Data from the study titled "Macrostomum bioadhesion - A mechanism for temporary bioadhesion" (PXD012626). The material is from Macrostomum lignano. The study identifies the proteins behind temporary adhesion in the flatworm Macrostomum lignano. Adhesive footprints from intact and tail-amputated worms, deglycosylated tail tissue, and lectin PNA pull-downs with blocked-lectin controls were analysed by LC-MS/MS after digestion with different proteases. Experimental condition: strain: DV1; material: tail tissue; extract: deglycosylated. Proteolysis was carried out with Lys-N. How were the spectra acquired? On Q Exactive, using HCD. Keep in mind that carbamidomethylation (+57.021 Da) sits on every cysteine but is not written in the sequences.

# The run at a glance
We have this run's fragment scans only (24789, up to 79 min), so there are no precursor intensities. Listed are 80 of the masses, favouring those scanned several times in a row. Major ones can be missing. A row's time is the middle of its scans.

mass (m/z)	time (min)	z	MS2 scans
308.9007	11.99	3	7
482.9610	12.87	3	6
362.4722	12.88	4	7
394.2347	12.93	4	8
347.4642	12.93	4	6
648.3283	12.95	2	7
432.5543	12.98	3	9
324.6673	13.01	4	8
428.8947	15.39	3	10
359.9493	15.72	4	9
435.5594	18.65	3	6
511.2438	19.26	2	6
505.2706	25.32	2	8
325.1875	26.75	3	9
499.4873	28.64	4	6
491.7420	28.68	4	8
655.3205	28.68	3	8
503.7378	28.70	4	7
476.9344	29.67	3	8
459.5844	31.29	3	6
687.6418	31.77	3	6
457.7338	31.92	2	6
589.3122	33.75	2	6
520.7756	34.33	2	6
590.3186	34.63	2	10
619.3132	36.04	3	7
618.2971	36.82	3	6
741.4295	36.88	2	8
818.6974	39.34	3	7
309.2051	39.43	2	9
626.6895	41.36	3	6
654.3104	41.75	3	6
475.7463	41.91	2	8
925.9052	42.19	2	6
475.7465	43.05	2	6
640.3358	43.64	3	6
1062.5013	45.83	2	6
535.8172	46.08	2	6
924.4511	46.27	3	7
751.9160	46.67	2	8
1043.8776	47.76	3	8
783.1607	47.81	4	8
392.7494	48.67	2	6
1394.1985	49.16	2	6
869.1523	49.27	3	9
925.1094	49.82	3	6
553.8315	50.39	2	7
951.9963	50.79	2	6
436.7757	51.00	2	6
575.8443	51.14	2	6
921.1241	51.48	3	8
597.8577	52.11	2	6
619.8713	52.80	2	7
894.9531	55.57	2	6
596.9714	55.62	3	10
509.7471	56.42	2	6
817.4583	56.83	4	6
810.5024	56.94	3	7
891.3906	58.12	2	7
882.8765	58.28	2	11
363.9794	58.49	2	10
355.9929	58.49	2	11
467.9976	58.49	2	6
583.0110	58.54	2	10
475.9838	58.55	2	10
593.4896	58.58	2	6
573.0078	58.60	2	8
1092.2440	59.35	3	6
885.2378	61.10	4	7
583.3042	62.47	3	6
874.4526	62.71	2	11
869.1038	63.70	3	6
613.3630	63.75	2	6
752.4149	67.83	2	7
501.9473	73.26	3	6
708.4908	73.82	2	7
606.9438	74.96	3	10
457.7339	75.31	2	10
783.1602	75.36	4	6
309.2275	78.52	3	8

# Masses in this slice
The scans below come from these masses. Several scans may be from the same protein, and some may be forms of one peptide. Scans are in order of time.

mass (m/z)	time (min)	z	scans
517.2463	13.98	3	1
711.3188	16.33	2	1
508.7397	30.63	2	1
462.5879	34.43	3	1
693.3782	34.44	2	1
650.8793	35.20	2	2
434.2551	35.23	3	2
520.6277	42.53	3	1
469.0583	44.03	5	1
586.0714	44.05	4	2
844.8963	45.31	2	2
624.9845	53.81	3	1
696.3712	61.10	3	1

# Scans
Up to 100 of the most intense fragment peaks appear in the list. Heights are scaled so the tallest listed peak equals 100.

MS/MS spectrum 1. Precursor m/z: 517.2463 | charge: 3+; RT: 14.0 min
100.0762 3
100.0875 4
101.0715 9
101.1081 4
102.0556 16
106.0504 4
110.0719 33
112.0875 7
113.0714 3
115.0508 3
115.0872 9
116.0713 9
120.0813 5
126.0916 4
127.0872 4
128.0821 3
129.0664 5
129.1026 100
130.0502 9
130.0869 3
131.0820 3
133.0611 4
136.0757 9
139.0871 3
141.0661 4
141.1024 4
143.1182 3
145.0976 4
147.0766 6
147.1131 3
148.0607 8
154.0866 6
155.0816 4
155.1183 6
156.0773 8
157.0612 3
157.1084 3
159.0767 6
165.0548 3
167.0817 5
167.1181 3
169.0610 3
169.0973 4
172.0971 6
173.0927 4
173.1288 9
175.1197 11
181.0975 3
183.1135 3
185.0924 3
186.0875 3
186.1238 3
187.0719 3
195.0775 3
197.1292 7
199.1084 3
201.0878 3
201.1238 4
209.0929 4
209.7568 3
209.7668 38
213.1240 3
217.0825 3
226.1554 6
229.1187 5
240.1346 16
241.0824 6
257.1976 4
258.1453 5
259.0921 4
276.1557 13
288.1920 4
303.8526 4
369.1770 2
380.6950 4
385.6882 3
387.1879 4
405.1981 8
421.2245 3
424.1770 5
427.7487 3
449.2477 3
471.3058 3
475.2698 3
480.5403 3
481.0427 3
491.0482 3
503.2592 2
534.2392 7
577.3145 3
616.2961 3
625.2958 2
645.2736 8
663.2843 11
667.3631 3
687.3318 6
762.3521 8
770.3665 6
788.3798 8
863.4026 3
Sequence: KKDEDATVEEEKE
Assignment confidence: high
Next best: none in contention
Fragment annotation:
a1	101.11
immonium E	102.06
b2^2+	129.10
y1-18	130.05
y1	148.06
b2	257.20
y2-18	258.15
y2	276.16
b7-18^2+	385.69
y3-18	387.19
y3	405.20
y4	534.24
b5	616.30
y5-18	645.27
y5	663.28
b6	687.33
y6	762.35
b7-18	770.37
b7	788.38
y7	863.40

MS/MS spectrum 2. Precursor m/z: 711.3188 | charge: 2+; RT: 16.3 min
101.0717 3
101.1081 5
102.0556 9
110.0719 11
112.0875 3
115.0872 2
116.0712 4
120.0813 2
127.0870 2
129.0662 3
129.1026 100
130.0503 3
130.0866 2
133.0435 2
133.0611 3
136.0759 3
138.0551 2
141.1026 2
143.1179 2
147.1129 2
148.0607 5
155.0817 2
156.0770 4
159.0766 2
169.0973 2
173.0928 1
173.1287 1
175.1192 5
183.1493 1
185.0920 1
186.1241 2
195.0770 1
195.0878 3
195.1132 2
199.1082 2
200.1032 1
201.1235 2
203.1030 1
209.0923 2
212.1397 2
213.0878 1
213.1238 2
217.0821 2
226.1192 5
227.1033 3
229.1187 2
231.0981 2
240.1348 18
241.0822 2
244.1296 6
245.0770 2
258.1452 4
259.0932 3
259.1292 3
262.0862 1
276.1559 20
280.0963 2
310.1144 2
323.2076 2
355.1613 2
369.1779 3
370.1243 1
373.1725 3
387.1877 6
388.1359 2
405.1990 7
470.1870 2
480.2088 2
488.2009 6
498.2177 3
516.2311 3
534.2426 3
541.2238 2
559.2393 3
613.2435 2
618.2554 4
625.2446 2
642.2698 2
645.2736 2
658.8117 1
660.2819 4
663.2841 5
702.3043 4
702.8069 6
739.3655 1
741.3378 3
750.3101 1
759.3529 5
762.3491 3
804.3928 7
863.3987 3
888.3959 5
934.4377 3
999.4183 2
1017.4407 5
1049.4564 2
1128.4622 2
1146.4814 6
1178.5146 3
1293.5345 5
Relative to scan 1, the neutral mass is about 128.09 Da lighter. Recurring here: scan 1's y1, y2, y3, y4, y5, y6 and y7. Moved by the same mass: scan 1's b5 to 488.20 (b4 here), b6 to 559.24 (b5 here), b7 to 660.28 (b6 here).
Sequence: KDEDATVEEEKE
Assignment confidence: high
Next best: none in contention
Fragment annotation:
a1	101.11
immonium E	102.06
y1-18	130.05
y1	148.06
b2-18	226.12
b2-17	227.10
b2	244.13
y2-18	258.15
y2-17	259.13
y2	276.16
b3-18	355.16
internal EEE-18	370.12
b3	373.17
y3-18	387.19
internal EEE	388.14
y3	405.20
b4-18	470.19
b4	488.20
y4-18	516.23
y4	534.24
b5-18	541.22
b5	559.24
b6-18	642.27
y5-18	645.27
b6	660.28
y5	663.28
prec-17^2+	702.81
b7-18	741.34
b7	759.35
y6	762.35
y7	863.40
b8	888.40
y8	934.44
b9	1017.44
y9	1049.46
b10-18	1128.46
b10	1146.48
y10	1178.51
y11	1293.53

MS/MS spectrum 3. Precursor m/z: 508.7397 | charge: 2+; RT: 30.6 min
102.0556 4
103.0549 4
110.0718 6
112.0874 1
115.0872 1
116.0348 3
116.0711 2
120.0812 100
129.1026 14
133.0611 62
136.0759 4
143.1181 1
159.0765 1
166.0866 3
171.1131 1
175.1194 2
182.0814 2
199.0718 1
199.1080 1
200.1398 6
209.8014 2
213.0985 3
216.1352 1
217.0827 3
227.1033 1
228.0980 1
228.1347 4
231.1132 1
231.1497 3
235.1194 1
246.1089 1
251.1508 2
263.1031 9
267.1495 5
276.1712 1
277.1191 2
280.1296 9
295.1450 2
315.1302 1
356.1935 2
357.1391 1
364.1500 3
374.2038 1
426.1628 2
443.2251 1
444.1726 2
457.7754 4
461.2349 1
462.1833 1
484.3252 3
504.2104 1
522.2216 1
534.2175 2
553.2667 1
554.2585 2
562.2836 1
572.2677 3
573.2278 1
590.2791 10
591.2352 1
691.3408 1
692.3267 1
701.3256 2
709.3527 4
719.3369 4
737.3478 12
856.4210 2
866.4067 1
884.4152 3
Sequence: KSGTSEFFN
Assignment confidence: high
Next best: none in contention
Fragment annotation:
immonium E	102.06
y1-17	116.03
immonium F	120.08
y1	133.06
internal GT	159.08
internal SE-18	199.07
b2-17	199.11
b2	216.14
internal SE	217.08
internal SGT-18	228.10
internal SGT	246.11
y2-17	263.10
internal FF-28	267.15
internal EF	277.12
y2	280.13
internal FF	295.15
b4-18	356.19
internal SEF	364.15
b4	374.20
b5-18	443.23
b5	461.23
a6	562.28
b6-18	572.27
b6	590.28
a7	709.35
b7-18	719.34
b7	737.35
a8	856.42
b8-18	866.41
b8	884.42

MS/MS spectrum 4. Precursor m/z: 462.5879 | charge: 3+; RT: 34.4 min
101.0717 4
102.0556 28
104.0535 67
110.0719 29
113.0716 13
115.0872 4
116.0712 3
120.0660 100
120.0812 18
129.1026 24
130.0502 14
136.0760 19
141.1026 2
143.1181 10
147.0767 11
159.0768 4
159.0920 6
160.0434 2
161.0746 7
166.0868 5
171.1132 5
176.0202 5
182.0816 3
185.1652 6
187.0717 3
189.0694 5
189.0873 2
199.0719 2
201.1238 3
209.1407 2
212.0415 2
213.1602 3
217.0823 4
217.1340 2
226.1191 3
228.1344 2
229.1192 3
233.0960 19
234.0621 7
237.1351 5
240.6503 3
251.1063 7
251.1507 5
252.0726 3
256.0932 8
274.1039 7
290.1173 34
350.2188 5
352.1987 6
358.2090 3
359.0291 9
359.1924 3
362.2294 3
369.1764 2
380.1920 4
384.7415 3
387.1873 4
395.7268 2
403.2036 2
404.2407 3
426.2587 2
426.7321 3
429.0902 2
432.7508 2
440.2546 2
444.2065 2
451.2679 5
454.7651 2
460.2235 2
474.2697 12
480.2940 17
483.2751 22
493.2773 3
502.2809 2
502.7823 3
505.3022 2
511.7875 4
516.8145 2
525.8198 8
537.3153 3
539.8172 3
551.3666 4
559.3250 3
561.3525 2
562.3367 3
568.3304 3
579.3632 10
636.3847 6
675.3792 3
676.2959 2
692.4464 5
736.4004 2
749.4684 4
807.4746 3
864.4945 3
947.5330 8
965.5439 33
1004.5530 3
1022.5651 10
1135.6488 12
Sequence: KTLHVIDTGIGMT
Assignment confidence: high
Next best: none in contention
Fragment annotation:
y1-18	102.06
immonium M	104.05
immonium H	110.07
y1	120.07
internal GI-28	143.12
internal TG	159.08
internal GM-28	161.07
internal GI	171.11
internal VI-28	185.17
internal GM	189.07
internal DT-28	189.09
internal DT-18	199.07
internal ID-28	201.12
internal HV-28	209.14
internal VI	213.16
internal DT	217.08
internal GIG	228.13
internal ID	229.12
y2-18	233.10
internal HV	237.14
b4^2+	240.65
y2	251.11
internal LH	251.15
internal DTG-18	256.09
internal DTG	274.10
y3-18	290.12
internal LHV	350.22
internal TLH	352.20
internal IDTG	387.19
b7-17^2+	395.73
y4-18	403.20
b7^2+	404.24
internal TLHV	451.27
b8^2+	454.77
y5-18	460.22
b9-18^2+	474.27
b4	480.29
b9^2+	483.28
b10^2+	539.82
a5	551.37
b11-18^2+	559.33
b5-18	561.35
b5-17	562.34
b11^2+	568.33
b5	579.36
y7-18	676.30
b6	692.45
b7	807.47
b9-18	947.53
b9	965.54
b11	1135.65

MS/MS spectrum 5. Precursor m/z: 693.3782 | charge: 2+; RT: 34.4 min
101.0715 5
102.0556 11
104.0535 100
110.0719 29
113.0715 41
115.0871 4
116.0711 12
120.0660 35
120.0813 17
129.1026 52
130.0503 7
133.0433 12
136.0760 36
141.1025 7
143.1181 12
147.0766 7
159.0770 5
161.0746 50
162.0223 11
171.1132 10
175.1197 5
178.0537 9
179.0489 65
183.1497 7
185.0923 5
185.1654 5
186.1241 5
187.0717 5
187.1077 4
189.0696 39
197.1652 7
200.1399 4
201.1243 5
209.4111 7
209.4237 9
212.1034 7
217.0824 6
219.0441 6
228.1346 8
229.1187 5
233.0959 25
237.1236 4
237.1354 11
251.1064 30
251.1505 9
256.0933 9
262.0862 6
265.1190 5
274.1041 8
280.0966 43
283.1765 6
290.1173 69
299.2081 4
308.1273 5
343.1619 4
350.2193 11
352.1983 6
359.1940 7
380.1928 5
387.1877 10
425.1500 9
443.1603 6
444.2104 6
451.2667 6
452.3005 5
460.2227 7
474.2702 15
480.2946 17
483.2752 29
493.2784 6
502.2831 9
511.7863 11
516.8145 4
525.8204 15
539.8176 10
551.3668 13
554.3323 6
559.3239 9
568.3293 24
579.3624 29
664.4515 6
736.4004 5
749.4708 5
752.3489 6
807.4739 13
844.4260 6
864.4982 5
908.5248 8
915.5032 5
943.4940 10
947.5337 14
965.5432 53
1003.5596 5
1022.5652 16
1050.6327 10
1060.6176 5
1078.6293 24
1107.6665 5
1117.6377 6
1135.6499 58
The same neutral mass as scan 4, at another charge and at about the same time. The peaks in common include that scan's b7, b9, b9^2+, b10^2+, b11, b11^2+, y1 and y2.
Sequence: KTLHVIDTGIGMT
Assignment confidence: high
Next best: none in contention
Fragment annotation:
y1-18	102.06
immonium M	104.05
immonium H	110.07
y1	120.07
internal GI-28	143.12
internal TG	159.08
internal GM-28	161.07
internal GI	171.11
internal GM	189.07
internal ID-28	201.12
internal DT	217.08
internal GIG	228.13
internal ID	229.12
y2-18	233.10
internal HV	237.14
y2	251.11
internal LH	251.15
internal DTG-18	256.09
internal DTG	274.10
y3-18	290.12
y3	308.13
internal LHV	350.22
internal TLH	352.20
internal IDTG	387.19
internal TLHV	451.27
a4	452.30
y5-18	460.22
b9-18^2+	474.27
b4	480.29
b9^2+	483.28
b10^2+	539.82
a5	551.37
b11-18^2+	559.32
b11^2+	568.33
b5	579.36
b7	807.47
b8	908.52
b9-18	947.53
b9	965.54
a10	1050.63
b10-18	1060.62
b10	1078.63
b11-18	1117.64
b11	1135.65

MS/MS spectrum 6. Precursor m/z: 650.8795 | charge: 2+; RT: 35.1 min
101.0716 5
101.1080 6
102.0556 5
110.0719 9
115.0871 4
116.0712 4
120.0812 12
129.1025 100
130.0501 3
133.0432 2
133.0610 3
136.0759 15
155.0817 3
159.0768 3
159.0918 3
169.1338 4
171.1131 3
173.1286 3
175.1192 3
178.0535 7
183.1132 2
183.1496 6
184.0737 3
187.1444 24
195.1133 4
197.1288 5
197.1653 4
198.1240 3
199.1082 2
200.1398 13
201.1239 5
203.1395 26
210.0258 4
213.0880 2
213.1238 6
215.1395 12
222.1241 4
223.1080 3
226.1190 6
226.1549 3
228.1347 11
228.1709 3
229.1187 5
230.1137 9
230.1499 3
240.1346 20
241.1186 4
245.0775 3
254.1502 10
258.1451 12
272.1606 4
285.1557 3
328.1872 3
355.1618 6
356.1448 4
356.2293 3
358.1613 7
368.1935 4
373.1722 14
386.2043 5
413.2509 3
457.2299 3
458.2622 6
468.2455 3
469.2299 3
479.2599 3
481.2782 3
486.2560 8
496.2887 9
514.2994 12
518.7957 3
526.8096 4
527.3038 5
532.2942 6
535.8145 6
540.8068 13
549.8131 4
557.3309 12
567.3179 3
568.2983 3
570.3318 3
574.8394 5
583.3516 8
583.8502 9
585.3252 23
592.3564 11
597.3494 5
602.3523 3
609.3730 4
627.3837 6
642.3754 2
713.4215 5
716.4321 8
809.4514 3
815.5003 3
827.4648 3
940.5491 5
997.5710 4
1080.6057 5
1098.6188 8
Sequence: KEDLVKNLGTIA
Assignment confidence: high
Next best: none in contention
Fragment annotation:
a1	101.11
immonium E	102.06
y2	203.14
a2	230.15
b2-18	240.13
b2-17	241.12
internal LGT-18	254.15
b2	258.15
internal LGT	272.16
internal NLG	285.16
internal DLV	328.19
b3-18	355.16
b3-17	356.14
internal KNL	356.23
internal EDL	358.16
b3	373.17
internal NLGT	386.20
internal KNLG	413.25
internal EDLV	457.23
a4	458.26
b4-18	468.25
b4-17	469.23
b4	486.26
b10-18^2+	540.81
b10^2+	549.81
a5	557.33
b5-18	567.32
b5-17	568.30
y6-18	570.33
b5	585.33
b11-18^2+	597.35
b6	713.42
y7	716.43
b7-18	809.45
y8	815.50
b7	827.46
b8	940.55
b9	997.57
b10-18	1080.61
b10	1098.62

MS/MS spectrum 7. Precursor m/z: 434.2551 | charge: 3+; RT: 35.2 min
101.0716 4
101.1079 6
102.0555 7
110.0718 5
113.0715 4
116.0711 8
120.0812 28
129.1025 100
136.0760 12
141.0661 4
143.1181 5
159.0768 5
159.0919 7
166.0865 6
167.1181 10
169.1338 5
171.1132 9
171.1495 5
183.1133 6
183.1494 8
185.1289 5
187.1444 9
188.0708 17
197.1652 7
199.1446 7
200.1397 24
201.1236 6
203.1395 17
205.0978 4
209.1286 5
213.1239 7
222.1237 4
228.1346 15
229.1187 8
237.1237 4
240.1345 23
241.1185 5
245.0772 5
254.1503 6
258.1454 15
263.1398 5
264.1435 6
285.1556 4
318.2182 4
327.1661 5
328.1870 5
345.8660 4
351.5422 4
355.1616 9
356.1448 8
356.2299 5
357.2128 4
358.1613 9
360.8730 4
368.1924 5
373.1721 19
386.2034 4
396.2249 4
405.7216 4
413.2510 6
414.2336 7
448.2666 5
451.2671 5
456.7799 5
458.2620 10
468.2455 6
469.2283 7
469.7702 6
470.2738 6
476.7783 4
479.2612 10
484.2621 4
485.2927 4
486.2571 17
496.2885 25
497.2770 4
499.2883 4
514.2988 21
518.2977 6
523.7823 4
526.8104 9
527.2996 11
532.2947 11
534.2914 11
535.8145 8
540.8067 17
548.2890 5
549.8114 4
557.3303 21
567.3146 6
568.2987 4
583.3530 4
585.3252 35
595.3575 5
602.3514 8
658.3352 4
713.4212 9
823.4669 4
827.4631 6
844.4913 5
The same neutral mass as scan 6, at another charge and at about the same time. Recurring here: scan 6's b2, b3, b4, b5, b6, b7, b10^2+ and y2.
Sequence: KEDLVKNLGTIA
Assignment confidence: high
Next best: none in contention
Fragment annotation:
a1	101.11
immonium E	102.06
y2-18	185.13
y2	203.14
b2-18	240.13
b2-17	241.12
b2	258.15
internal NLG	285.16
internal DLV	328.19
b3-18	355.16
b3-17	356.14
internal KNL	356.23
b6^2+	357.21
internal EDL	358.16
b3	373.17
internal NLGT	386.20
b7-17^2+	405.72
internal KNLG	413.25
b7^2+	414.23
a4	458.26
b4-18	468.25
b4-17	469.23
b4	486.26
b9^2+	499.29
b10-18^2+	540.81
b10^2+	549.81
a5	557.33
b5-18	567.31
b5-17	568.30
b5	585.33
b6	713.42
b7	827.46

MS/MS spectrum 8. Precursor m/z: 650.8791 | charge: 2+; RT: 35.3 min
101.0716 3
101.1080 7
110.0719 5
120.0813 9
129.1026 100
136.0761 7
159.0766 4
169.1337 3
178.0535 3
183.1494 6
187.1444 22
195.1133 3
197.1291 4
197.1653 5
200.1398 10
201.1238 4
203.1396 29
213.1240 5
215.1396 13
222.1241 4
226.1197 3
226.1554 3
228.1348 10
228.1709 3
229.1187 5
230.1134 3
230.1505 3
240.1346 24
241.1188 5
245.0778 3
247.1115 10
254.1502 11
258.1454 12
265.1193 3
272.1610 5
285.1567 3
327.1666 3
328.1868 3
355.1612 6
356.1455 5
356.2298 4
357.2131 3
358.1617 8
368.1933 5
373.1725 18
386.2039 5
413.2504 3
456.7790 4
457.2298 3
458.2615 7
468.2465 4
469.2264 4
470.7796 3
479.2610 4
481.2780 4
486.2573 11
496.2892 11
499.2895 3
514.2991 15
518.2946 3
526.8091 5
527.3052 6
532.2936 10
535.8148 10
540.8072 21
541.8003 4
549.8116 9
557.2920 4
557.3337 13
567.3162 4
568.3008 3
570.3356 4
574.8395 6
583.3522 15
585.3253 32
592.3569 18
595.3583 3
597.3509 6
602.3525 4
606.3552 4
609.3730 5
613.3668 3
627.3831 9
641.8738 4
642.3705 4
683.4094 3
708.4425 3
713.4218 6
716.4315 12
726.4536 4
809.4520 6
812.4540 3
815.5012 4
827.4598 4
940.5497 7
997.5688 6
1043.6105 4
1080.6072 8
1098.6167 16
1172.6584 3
Same neutral mass as scan 7, in a different charge state and at about the same time. The peaks in common include that scan's b4, b5, b6, b6^2+, b7, b9^2+, b10^2+ and y2.
Sequence: KEDLVKNLGTIA
Assignment confidence: high
Next best: none in contention
Fragment annotation:
a1	101.11
y2	203.14
a2	230.15
b2-18	240.13
b2-17	241.12
internal LGT-18	254.15
b2	258.15
internal LGT	272.16
internal NLG	285.16
internal DLV	328.19
b3-18	355.16
b3-17	356.15
internal KNL	356.23
b6^2+	357.21
internal EDL	358.16
b3	373.17
internal NLGT	386.20
internal KNLG	413.25
internal EDLV	457.23
a4	458.26
b4-18	468.25
b4-17	469.23
b8^2+	470.78
b4	486.26
b9^2+	499.29
b10-18^2+	540.81
b10^2+	549.81
a5	557.33
b5-18	567.32
b5-17	568.30
b5	585.33
b11-18^2+	597.35
b11^2+	606.36
prec-18^2+	641.87
prec-17^2+	642.37
b6	713.42
y7	716.43
b7-18	809.45
y8	815.50
b7	827.46
b8	940.55
b9	997.57
y10	1043.61
b10-18	1080.61
b10	1098.62
y11	1172.66

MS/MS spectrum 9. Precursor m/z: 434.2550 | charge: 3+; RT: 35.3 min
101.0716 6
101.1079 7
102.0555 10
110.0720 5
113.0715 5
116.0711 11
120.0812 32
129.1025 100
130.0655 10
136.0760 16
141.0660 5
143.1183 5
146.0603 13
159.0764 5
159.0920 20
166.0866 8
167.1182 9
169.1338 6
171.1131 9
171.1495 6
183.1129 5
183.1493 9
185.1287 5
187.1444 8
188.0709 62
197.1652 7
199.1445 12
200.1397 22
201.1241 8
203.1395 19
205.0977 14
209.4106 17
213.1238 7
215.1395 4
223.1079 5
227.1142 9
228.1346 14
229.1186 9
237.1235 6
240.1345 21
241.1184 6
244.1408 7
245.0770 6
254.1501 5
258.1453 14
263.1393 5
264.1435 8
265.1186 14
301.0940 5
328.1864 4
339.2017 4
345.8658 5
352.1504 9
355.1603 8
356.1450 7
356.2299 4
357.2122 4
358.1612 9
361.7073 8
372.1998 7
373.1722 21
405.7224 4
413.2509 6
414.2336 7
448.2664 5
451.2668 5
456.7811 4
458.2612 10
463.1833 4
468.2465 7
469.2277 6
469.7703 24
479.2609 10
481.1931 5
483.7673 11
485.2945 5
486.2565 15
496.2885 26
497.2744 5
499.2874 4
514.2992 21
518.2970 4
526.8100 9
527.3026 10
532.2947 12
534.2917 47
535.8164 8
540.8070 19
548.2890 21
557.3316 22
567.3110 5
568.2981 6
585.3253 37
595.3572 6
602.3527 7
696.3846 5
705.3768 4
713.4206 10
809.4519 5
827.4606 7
The same precursor as scan 7 and at about the same time. Recurring here: that scan's b4, b5, b6, b6^2+, b7, b7^2+, b9^2+ and y2.
Sequence: KEDLVKNLGTIA
Assignment confidence: high
Next best: none in contention
Fragment annotation:
a1	101.11
immonium E	102.06
y2-18	185.13
y2	203.14
b2-18	240.13
b2-17	241.12
b2	258.15
internal DLV	328.19
b3-18	355.16
b3-17	356.15
internal KNL	356.23
b6^2+	357.21
internal EDL	358.16
b3	373.17
b7-17^2+	405.72
internal KNLG	413.25
b7^2+	414.23
a4	458.26
b4-18	468.25
b4-17	469.23
b4	486.26
b9^2+	499.29
b10-18^2+	540.81
a5	557.33
b5-18	567.31
b5-17	568.30
b5	585.33
b6	713.42
b7-18	809.45
b7	827.46

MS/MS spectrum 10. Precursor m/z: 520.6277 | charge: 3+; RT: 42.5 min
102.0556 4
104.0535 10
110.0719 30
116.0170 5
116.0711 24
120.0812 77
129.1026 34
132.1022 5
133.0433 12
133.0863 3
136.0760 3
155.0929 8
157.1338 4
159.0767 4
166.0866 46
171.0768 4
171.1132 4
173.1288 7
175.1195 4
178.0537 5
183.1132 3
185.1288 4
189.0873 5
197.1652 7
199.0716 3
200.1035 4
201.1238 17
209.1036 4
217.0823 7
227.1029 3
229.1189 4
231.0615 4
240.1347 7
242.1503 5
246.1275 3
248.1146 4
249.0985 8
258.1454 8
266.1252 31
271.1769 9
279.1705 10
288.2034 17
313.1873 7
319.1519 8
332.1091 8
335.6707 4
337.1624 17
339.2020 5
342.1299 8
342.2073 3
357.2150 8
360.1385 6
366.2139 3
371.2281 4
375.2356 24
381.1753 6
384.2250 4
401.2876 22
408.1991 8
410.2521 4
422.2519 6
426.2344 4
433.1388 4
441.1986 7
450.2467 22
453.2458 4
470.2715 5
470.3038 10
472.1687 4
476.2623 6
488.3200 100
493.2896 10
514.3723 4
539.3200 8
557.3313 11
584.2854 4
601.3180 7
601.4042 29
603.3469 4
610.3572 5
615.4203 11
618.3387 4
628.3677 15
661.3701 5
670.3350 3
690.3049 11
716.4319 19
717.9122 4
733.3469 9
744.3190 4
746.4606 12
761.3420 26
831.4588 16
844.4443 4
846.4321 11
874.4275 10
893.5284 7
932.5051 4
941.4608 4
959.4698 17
Sequence: KEVLSATDDLSIRI
Assignment confidence: high
Next best: none in contention
Fragment annotation:
immonium E	102.06
y1	132.10
b2-18	240.13
b2	258.15
y2-17	271.18
b5^2+	279.17
y2	288.20
internal TDD	332.11
b3-18	339.20
b3	357.22
internal VLSA	371.23
y3	401.29
y4	488.32
b5-18	539.32
b5	557.33
y5	601.40
b6-18	610.36
b6	628.37
y6	716.43
y7	831.46
b8	844.44
y8	932.51
b9-18	941.46
b9	959.47

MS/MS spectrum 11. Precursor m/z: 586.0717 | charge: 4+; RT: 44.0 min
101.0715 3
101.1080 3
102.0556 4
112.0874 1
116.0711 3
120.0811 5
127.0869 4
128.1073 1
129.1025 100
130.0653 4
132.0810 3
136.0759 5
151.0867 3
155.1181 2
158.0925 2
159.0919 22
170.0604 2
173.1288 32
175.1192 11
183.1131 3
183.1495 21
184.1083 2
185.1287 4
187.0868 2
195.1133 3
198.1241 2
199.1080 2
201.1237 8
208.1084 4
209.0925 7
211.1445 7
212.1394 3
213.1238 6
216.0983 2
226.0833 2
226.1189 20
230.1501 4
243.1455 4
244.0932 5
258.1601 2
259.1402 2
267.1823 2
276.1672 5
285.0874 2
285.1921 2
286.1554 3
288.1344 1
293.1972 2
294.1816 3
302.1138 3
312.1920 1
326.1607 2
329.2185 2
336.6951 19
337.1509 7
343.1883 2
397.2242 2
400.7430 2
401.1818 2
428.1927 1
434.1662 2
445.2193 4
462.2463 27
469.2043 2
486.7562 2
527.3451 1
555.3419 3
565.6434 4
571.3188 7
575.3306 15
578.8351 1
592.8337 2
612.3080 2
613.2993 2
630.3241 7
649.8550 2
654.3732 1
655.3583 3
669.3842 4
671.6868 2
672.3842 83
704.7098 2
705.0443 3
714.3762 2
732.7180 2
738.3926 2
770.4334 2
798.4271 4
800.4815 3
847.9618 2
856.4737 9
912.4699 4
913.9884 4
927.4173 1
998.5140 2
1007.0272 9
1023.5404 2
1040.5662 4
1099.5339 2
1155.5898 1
Sequence: KTVWDWRLVNENKPIWTR
Assignment confidence: high
Next best: none in contention
Fragment annotation:
a1	101.11
immonium E	102.06
immonium R-17	112.09
y1-17	158.09
immonium W	159.09
internal TV-28	173.13
y1	175.12
internal TV-18	183.11
internal PI-28	183.15
internal TV	201.12
internal PI	211.14
b2-18	212.14
b2-17	213.12
internal NE-28	216.10
internal NE-18	226.08
b2	230.15
internal NK	243.15
internal NE	244.09
internal VW-28	258.16
y2-17	259.14
y2	276.17
internal VW	286.16
internal WT	288.13
internal WD	302.11
b3-17	312.19
b3	329.22
y5^2+	336.70
internal WR	343.19
internal PIW	397.22
y6^2+	400.74
internal VWD	401.18
y3-17	445.22
y3	462.25
b7^2+	486.76
internal WRLV	555.34
y13^3+	571.32
y4	575.33
b9^2+	592.83
b5-17	613.30
b5	630.32
b10^2+	649.86
y5-18	654.37
y5-17	655.36
y15^3+	671.69
y5	672.38
y16^3+	704.71
y16^3+ M+1	705.04
b11^2+	714.38
y17^3+	738.39
y6	800.48
y13-17^2+	847.96
y13^2+	856.47
y14^2+	913.99
y15-17^2+	998.51
y15^2+	1007.03

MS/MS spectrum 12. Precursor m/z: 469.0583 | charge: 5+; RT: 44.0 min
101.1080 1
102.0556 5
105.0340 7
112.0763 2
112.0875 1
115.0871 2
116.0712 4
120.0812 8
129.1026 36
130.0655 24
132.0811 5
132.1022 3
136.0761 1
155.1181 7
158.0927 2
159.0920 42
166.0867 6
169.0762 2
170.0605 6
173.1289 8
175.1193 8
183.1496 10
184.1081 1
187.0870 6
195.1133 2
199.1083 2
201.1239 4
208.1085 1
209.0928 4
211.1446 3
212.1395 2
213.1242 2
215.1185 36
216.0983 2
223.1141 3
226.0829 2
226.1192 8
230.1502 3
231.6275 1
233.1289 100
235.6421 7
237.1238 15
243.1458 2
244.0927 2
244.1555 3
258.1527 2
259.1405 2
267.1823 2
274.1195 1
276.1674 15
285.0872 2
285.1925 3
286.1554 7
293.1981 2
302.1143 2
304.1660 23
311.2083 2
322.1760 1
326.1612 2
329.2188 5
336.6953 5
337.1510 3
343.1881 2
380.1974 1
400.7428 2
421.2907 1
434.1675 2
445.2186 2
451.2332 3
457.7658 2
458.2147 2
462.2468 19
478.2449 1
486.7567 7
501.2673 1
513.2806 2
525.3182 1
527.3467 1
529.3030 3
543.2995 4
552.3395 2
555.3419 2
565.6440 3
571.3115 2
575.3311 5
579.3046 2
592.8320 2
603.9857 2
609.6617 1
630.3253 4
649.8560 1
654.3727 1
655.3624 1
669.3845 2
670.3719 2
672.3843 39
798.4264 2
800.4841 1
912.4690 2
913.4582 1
Same neutral mass as scan 11, at another charge and at about the same time. The peaks in common include that scan's y1, y2, y3, y4, y5, y5^2+, y6 and y6^2+.
Sequence: KTVWDWRLVNENKPIWTR
Assignment confidence: high
Next best: none in contention
Fragment annotation:
a1	101.11
immonium E	102.06
immonium R-17	112.09
y1-17	158.09
immonium W	159.09
y1	175.12
b2-18	212.14
b2-17	213.12
y3-17^2+	223.11
b2	230.15
y3^2+	231.63
b4^2+	258.15
y2-17	259.14
y2	276.17
b3-18	311.21
b3	329.22
y5^2+	336.70
y6^2+	400.74
y3-17	445.22
y7^2+	457.77
internal DWR	458.21
y3	462.25
b7-17^2+	478.24
b7^2+	486.76
y8-18^2+	513.28
internal KPIW	525.32
b8^2+	543.30
internal WRLV	555.34
y4	575.33
y9^2+	579.30
b9^2+	592.83
y14^3+	609.66
b5	630.33
b10^2+	649.86
y5-18	654.37
y5-17	655.36
y5	672.38
y6	800.48

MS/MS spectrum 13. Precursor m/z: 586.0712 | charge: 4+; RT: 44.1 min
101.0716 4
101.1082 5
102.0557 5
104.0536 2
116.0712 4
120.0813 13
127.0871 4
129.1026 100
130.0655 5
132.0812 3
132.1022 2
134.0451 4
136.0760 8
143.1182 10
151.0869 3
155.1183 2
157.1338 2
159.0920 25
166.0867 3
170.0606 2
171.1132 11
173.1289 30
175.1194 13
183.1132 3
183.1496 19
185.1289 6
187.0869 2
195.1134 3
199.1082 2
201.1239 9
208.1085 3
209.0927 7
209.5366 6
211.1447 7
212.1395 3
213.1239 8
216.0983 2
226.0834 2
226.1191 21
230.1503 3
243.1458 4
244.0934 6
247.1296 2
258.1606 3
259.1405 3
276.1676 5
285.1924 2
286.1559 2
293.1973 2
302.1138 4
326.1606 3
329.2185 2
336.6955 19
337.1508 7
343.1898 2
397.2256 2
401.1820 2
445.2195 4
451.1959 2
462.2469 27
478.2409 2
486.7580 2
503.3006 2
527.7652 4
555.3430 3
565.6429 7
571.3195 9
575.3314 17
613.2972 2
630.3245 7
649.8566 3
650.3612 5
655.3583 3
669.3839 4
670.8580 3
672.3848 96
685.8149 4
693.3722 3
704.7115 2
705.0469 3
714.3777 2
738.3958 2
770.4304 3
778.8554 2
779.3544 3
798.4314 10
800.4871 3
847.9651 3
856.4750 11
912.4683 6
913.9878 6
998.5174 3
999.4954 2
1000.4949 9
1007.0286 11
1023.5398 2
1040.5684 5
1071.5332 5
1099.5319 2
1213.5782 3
Same neutral mass as scan 12, in a different charge state and at about the same time. The peaks in common include scan 12's b10^2+, y1, y2, y3, y4, y5, y5^2+ and y6.
Sequence: KTVWDWRLVNENKPIWTR
Assignment confidence: high
Next best: none in contention
Fragment annotation:
a1	101.11
immonium E	102.06
immonium W	159.09
internal TV-28	173.13
y1	175.12
internal TV-18	183.11
internal PI-28	183.15
internal TV	201.12
internal PI	211.14
b2-18	212.14
b2-17	213.12
internal NE-28	216.10
internal NE-18	226.08
b2	230.15
internal NK	243.15
internal NE	244.09
internal VW-28	258.16
y2-17	259.14
y2	276.17
internal VW	286.16
internal WD	302.11
b3	329.22
y5^2+	336.70
internal WR	343.19
internal PIW	397.23
internal VWD	401.18
y3-17	445.22
y3	462.25
b7-17^2+	478.24
b7^2+	486.76
internal WRLV	555.34
y13^3+	571.32
y4	575.33
b5-17	613.30
b5	630.32
b10^2+	649.86
y5-17	655.36
y5	672.38
y16^3+	704.71
y16^3+ M+1	705.05
b11^2+	714.38
y17^3+	738.40
y6	800.49
y13-17^2+	847.97
y13^2+	856.48
y14^2+	913.99
y15-17^2+	998.52
y15^2+	1007.03

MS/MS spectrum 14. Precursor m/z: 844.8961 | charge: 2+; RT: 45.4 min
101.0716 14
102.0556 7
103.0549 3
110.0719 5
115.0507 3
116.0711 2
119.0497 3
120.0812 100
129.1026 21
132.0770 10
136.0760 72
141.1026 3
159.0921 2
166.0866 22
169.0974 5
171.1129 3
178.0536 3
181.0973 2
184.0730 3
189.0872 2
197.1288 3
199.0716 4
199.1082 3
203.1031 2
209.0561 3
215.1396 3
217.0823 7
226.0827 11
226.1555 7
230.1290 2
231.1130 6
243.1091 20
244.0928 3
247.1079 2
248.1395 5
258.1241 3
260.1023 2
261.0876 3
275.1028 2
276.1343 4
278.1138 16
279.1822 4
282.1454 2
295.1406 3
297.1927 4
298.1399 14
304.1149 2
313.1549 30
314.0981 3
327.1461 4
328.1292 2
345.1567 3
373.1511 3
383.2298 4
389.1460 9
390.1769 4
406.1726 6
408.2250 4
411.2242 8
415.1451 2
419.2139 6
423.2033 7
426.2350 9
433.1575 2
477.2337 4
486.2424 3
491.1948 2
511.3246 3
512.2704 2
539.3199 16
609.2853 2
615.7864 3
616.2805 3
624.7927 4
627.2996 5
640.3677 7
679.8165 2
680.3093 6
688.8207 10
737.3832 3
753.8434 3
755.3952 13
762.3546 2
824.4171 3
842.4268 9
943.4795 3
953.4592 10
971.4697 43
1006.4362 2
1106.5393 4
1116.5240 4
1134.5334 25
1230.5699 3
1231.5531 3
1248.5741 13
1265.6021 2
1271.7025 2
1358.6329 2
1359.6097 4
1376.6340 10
Sequence: KPAEITDSEYNQFF
Assignment confidence: high
Next best: none in contention
Fragment annotation:
immonium Q	101.07
immonium E	102.06
immonium F	120.08
immonium Y	136.08
internal PA-28	141.10
y1	166.09
internal PA	169.10
internal TD-28	189.09
internal IT-18	197.13
internal TD-18	199.07
internal IT	215.14
internal TD	217.08
b2	226.16
internal NQ	243.11
internal QF-28	248.14
internal QF	276.13
internal YN	278.11
b3-18	279.18
b3	297.19
internal PAE	298.14
internal TDS	304.11
y2	313.15
internal NQF	390.18
internal YNQ	406.17
b4-18	408.23
internal PAEI	411.22
y3-18	423.20
b4	426.24
internal TDSE	433.16
b9-18^2+	477.23
b9^2+	486.24
a5	511.32
internal PAEIT	512.27
b5	539.32
b11-18^2+	615.79
b11-17^2+	616.28
b11^2+	624.79
internal PAEITD	627.30
b6	640.37
b12-18^2+	679.82
b12-17^2+	680.31
b12^2+	688.82
b7-18	737.38
b13-17^2+	753.84
b7	755.40
b13^2+	762.35
b8-18	824.42
b8	842.43
a9	943.48
b9-18	953.46
b9	971.47
a10	1106.54
b10-18	1116.52
b10	1134.53
b11-18	1230.57
b11-17	1231.55
b11	1248.57
b12-18	1358.63
b12-17	1359.61
b12	1376.63

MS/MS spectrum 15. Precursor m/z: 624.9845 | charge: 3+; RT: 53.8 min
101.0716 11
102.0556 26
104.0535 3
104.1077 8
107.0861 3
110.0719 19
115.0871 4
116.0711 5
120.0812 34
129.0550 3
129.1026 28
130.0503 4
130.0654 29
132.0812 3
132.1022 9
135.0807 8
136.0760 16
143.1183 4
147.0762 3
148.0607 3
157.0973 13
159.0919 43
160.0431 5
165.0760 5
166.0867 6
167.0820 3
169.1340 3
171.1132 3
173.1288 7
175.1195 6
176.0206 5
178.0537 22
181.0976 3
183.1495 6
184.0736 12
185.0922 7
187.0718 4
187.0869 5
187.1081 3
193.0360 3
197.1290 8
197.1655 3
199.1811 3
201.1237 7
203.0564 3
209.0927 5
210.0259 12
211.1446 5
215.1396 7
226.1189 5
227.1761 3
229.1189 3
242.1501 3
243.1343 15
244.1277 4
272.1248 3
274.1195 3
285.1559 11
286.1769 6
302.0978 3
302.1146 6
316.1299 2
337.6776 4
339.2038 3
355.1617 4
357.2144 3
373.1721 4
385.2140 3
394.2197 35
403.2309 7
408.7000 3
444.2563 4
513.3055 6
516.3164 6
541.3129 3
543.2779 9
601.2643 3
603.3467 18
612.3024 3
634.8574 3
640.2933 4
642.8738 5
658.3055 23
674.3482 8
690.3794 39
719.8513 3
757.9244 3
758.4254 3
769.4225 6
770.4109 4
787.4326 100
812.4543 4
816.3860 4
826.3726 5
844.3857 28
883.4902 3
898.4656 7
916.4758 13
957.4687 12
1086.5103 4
Sequence: KDEGLDWLEPSSLRDL
Assignment confidence: high
Next best: none in contention
Fragment annotation:
immonium E	102.06
y1	132.10
internal GL-28	143.12
internal PS-28	157.10
immonium W	159.09
internal PS-18	167.08
internal GL	171.11
internal SL-28	173.13
internal PS	185.09
internal EG	187.07
b3^2+	187.09
internal SL	201.12
internal LE-28	215.14
b2-18	226.12
y2-18	229.12
internal LE	243.13
b2	244.13
internal PSS	272.12
internal DW-28	274.12
internal DEG	302.10
internal DW	302.11
b3-18	355.16
b3	373.17
y7^2+	394.22
y3	403.23
internal SSLR	444.26
y4	516.32
internal PSSLR	541.31
b5	543.28
y5	603.35
b6-18	640.29
b6	658.31
y6	690.38
y7-18	769.42
y7-17	770.41
y7	787.43
a7	816.39
b7-18	826.37
b7	844.39
y8-18	898.47
y8	916.48
b8	957.47
b9	1086.51

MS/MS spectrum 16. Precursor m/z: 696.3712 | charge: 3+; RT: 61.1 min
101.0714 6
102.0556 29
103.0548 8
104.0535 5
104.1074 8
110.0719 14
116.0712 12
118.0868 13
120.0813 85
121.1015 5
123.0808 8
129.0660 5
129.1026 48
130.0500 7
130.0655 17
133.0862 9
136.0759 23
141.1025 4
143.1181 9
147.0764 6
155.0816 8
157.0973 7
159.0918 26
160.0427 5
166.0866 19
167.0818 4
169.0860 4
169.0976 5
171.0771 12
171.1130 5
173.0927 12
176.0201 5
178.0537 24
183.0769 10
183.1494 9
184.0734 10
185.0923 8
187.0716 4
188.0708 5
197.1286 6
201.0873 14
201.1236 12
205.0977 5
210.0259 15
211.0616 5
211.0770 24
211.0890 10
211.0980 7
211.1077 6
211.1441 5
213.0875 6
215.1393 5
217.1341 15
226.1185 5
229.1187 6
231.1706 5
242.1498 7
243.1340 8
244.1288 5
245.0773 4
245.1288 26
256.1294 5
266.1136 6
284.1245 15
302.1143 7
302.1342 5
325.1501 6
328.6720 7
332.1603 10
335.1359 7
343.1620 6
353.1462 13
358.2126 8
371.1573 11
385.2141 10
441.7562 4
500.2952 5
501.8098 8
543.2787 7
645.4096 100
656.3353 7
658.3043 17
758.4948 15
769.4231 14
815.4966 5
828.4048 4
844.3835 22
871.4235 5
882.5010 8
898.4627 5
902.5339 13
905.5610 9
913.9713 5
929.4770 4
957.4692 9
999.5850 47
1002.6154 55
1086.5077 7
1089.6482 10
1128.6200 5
Sequence: KDEGLDWLEPSSLRDLIV at M+2
Assignment confidence: high
Next best: none in contention
Fragment annotation:
immonium E	102.06
y1	118.09
immonium W	159.09
b2-18	226.12
y2	231.17
b2	244.13
y9^2+	500.30
b5	543.28
b6	658.30
y7	815.50
b7	844.38
b15^2+	871.42
y8	902.53
a8	929.48
b8	957.47
y9	999.59
b9	1086.51
y10	1128.62

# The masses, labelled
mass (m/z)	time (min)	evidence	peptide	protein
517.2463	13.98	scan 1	KKDEDATVEEEKE	Histidine kinase/HSP90-like ATPase domain-containing protein (A0A267DA48)
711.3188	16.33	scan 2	KDEDATVEEEKE	Histidine kinase/HSP90-like ATPase domain-containing protein (A0A267DA48)
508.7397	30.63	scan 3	KSGTSEFFN	Histidine kinase/HSP90-like ATPase domain-containing protein (A0A267DA48)
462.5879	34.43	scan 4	KTLHVIDTGIGMT	Histidine kinase/HSP90-like ATPase domain-containing protein (A0A267DA48)
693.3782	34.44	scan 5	KTLHVIDTGIGMT	Histidine kinase/HSP90-like ATPase domain-containing protein (A0A267DA48)
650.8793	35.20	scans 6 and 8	KEDLVKNLGTIA	Histidine kinase/HSP90-like ATPase domain-containing protein (A0A267DA48)
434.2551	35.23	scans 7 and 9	KEDLVKNLGTIA	Histidine kinase/HSP90-like ATPase domain-containing protein (A0A267DA48)
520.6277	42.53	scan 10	KEVLSATDDLSIRI	Histidine kinase/HSP90-like ATPase domain-containing protein (A0A267DA48)
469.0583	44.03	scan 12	KTVWDWRLVNENKPIWTR	Histidine kinase/HSP90-like ATPase domain-containing protein (A0A267DA48)
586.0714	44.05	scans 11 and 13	KTVWDWRLVNENKPIWTR	Histidine kinase/HSP90-like ATPase domain-containing protein (A0A267DA48)
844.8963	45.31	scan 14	KPAEITDSEYNQFF	Histidine kinase/HSP90-like ATPase domain-containing protein (A0A267DA48)
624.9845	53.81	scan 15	KDEGLDWLEPSSLRDL	Histidine kinase/HSP90-like ATPase domain-containing protein (A0A267DA48)
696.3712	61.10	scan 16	KDEGLDWLEPSSLRDLIV at M+2	Histidine kinase/HSP90-like ATPase domain-containing protein (A0A267DA48)

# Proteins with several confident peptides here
- Scans 1, 2, 3, 4, 5, 6, 7, 8, 9, 10, 11, 12, 13, 14, 15 and 16: 10 peptides of Histidine kinase/HSP90-like ATPase domain-containing protein (BOX15_Mlig026879g3, A0A267DA48). These scans cover residues 130-143, 150-183, 258-275, 308-320 and 329-360 of its 786 residues.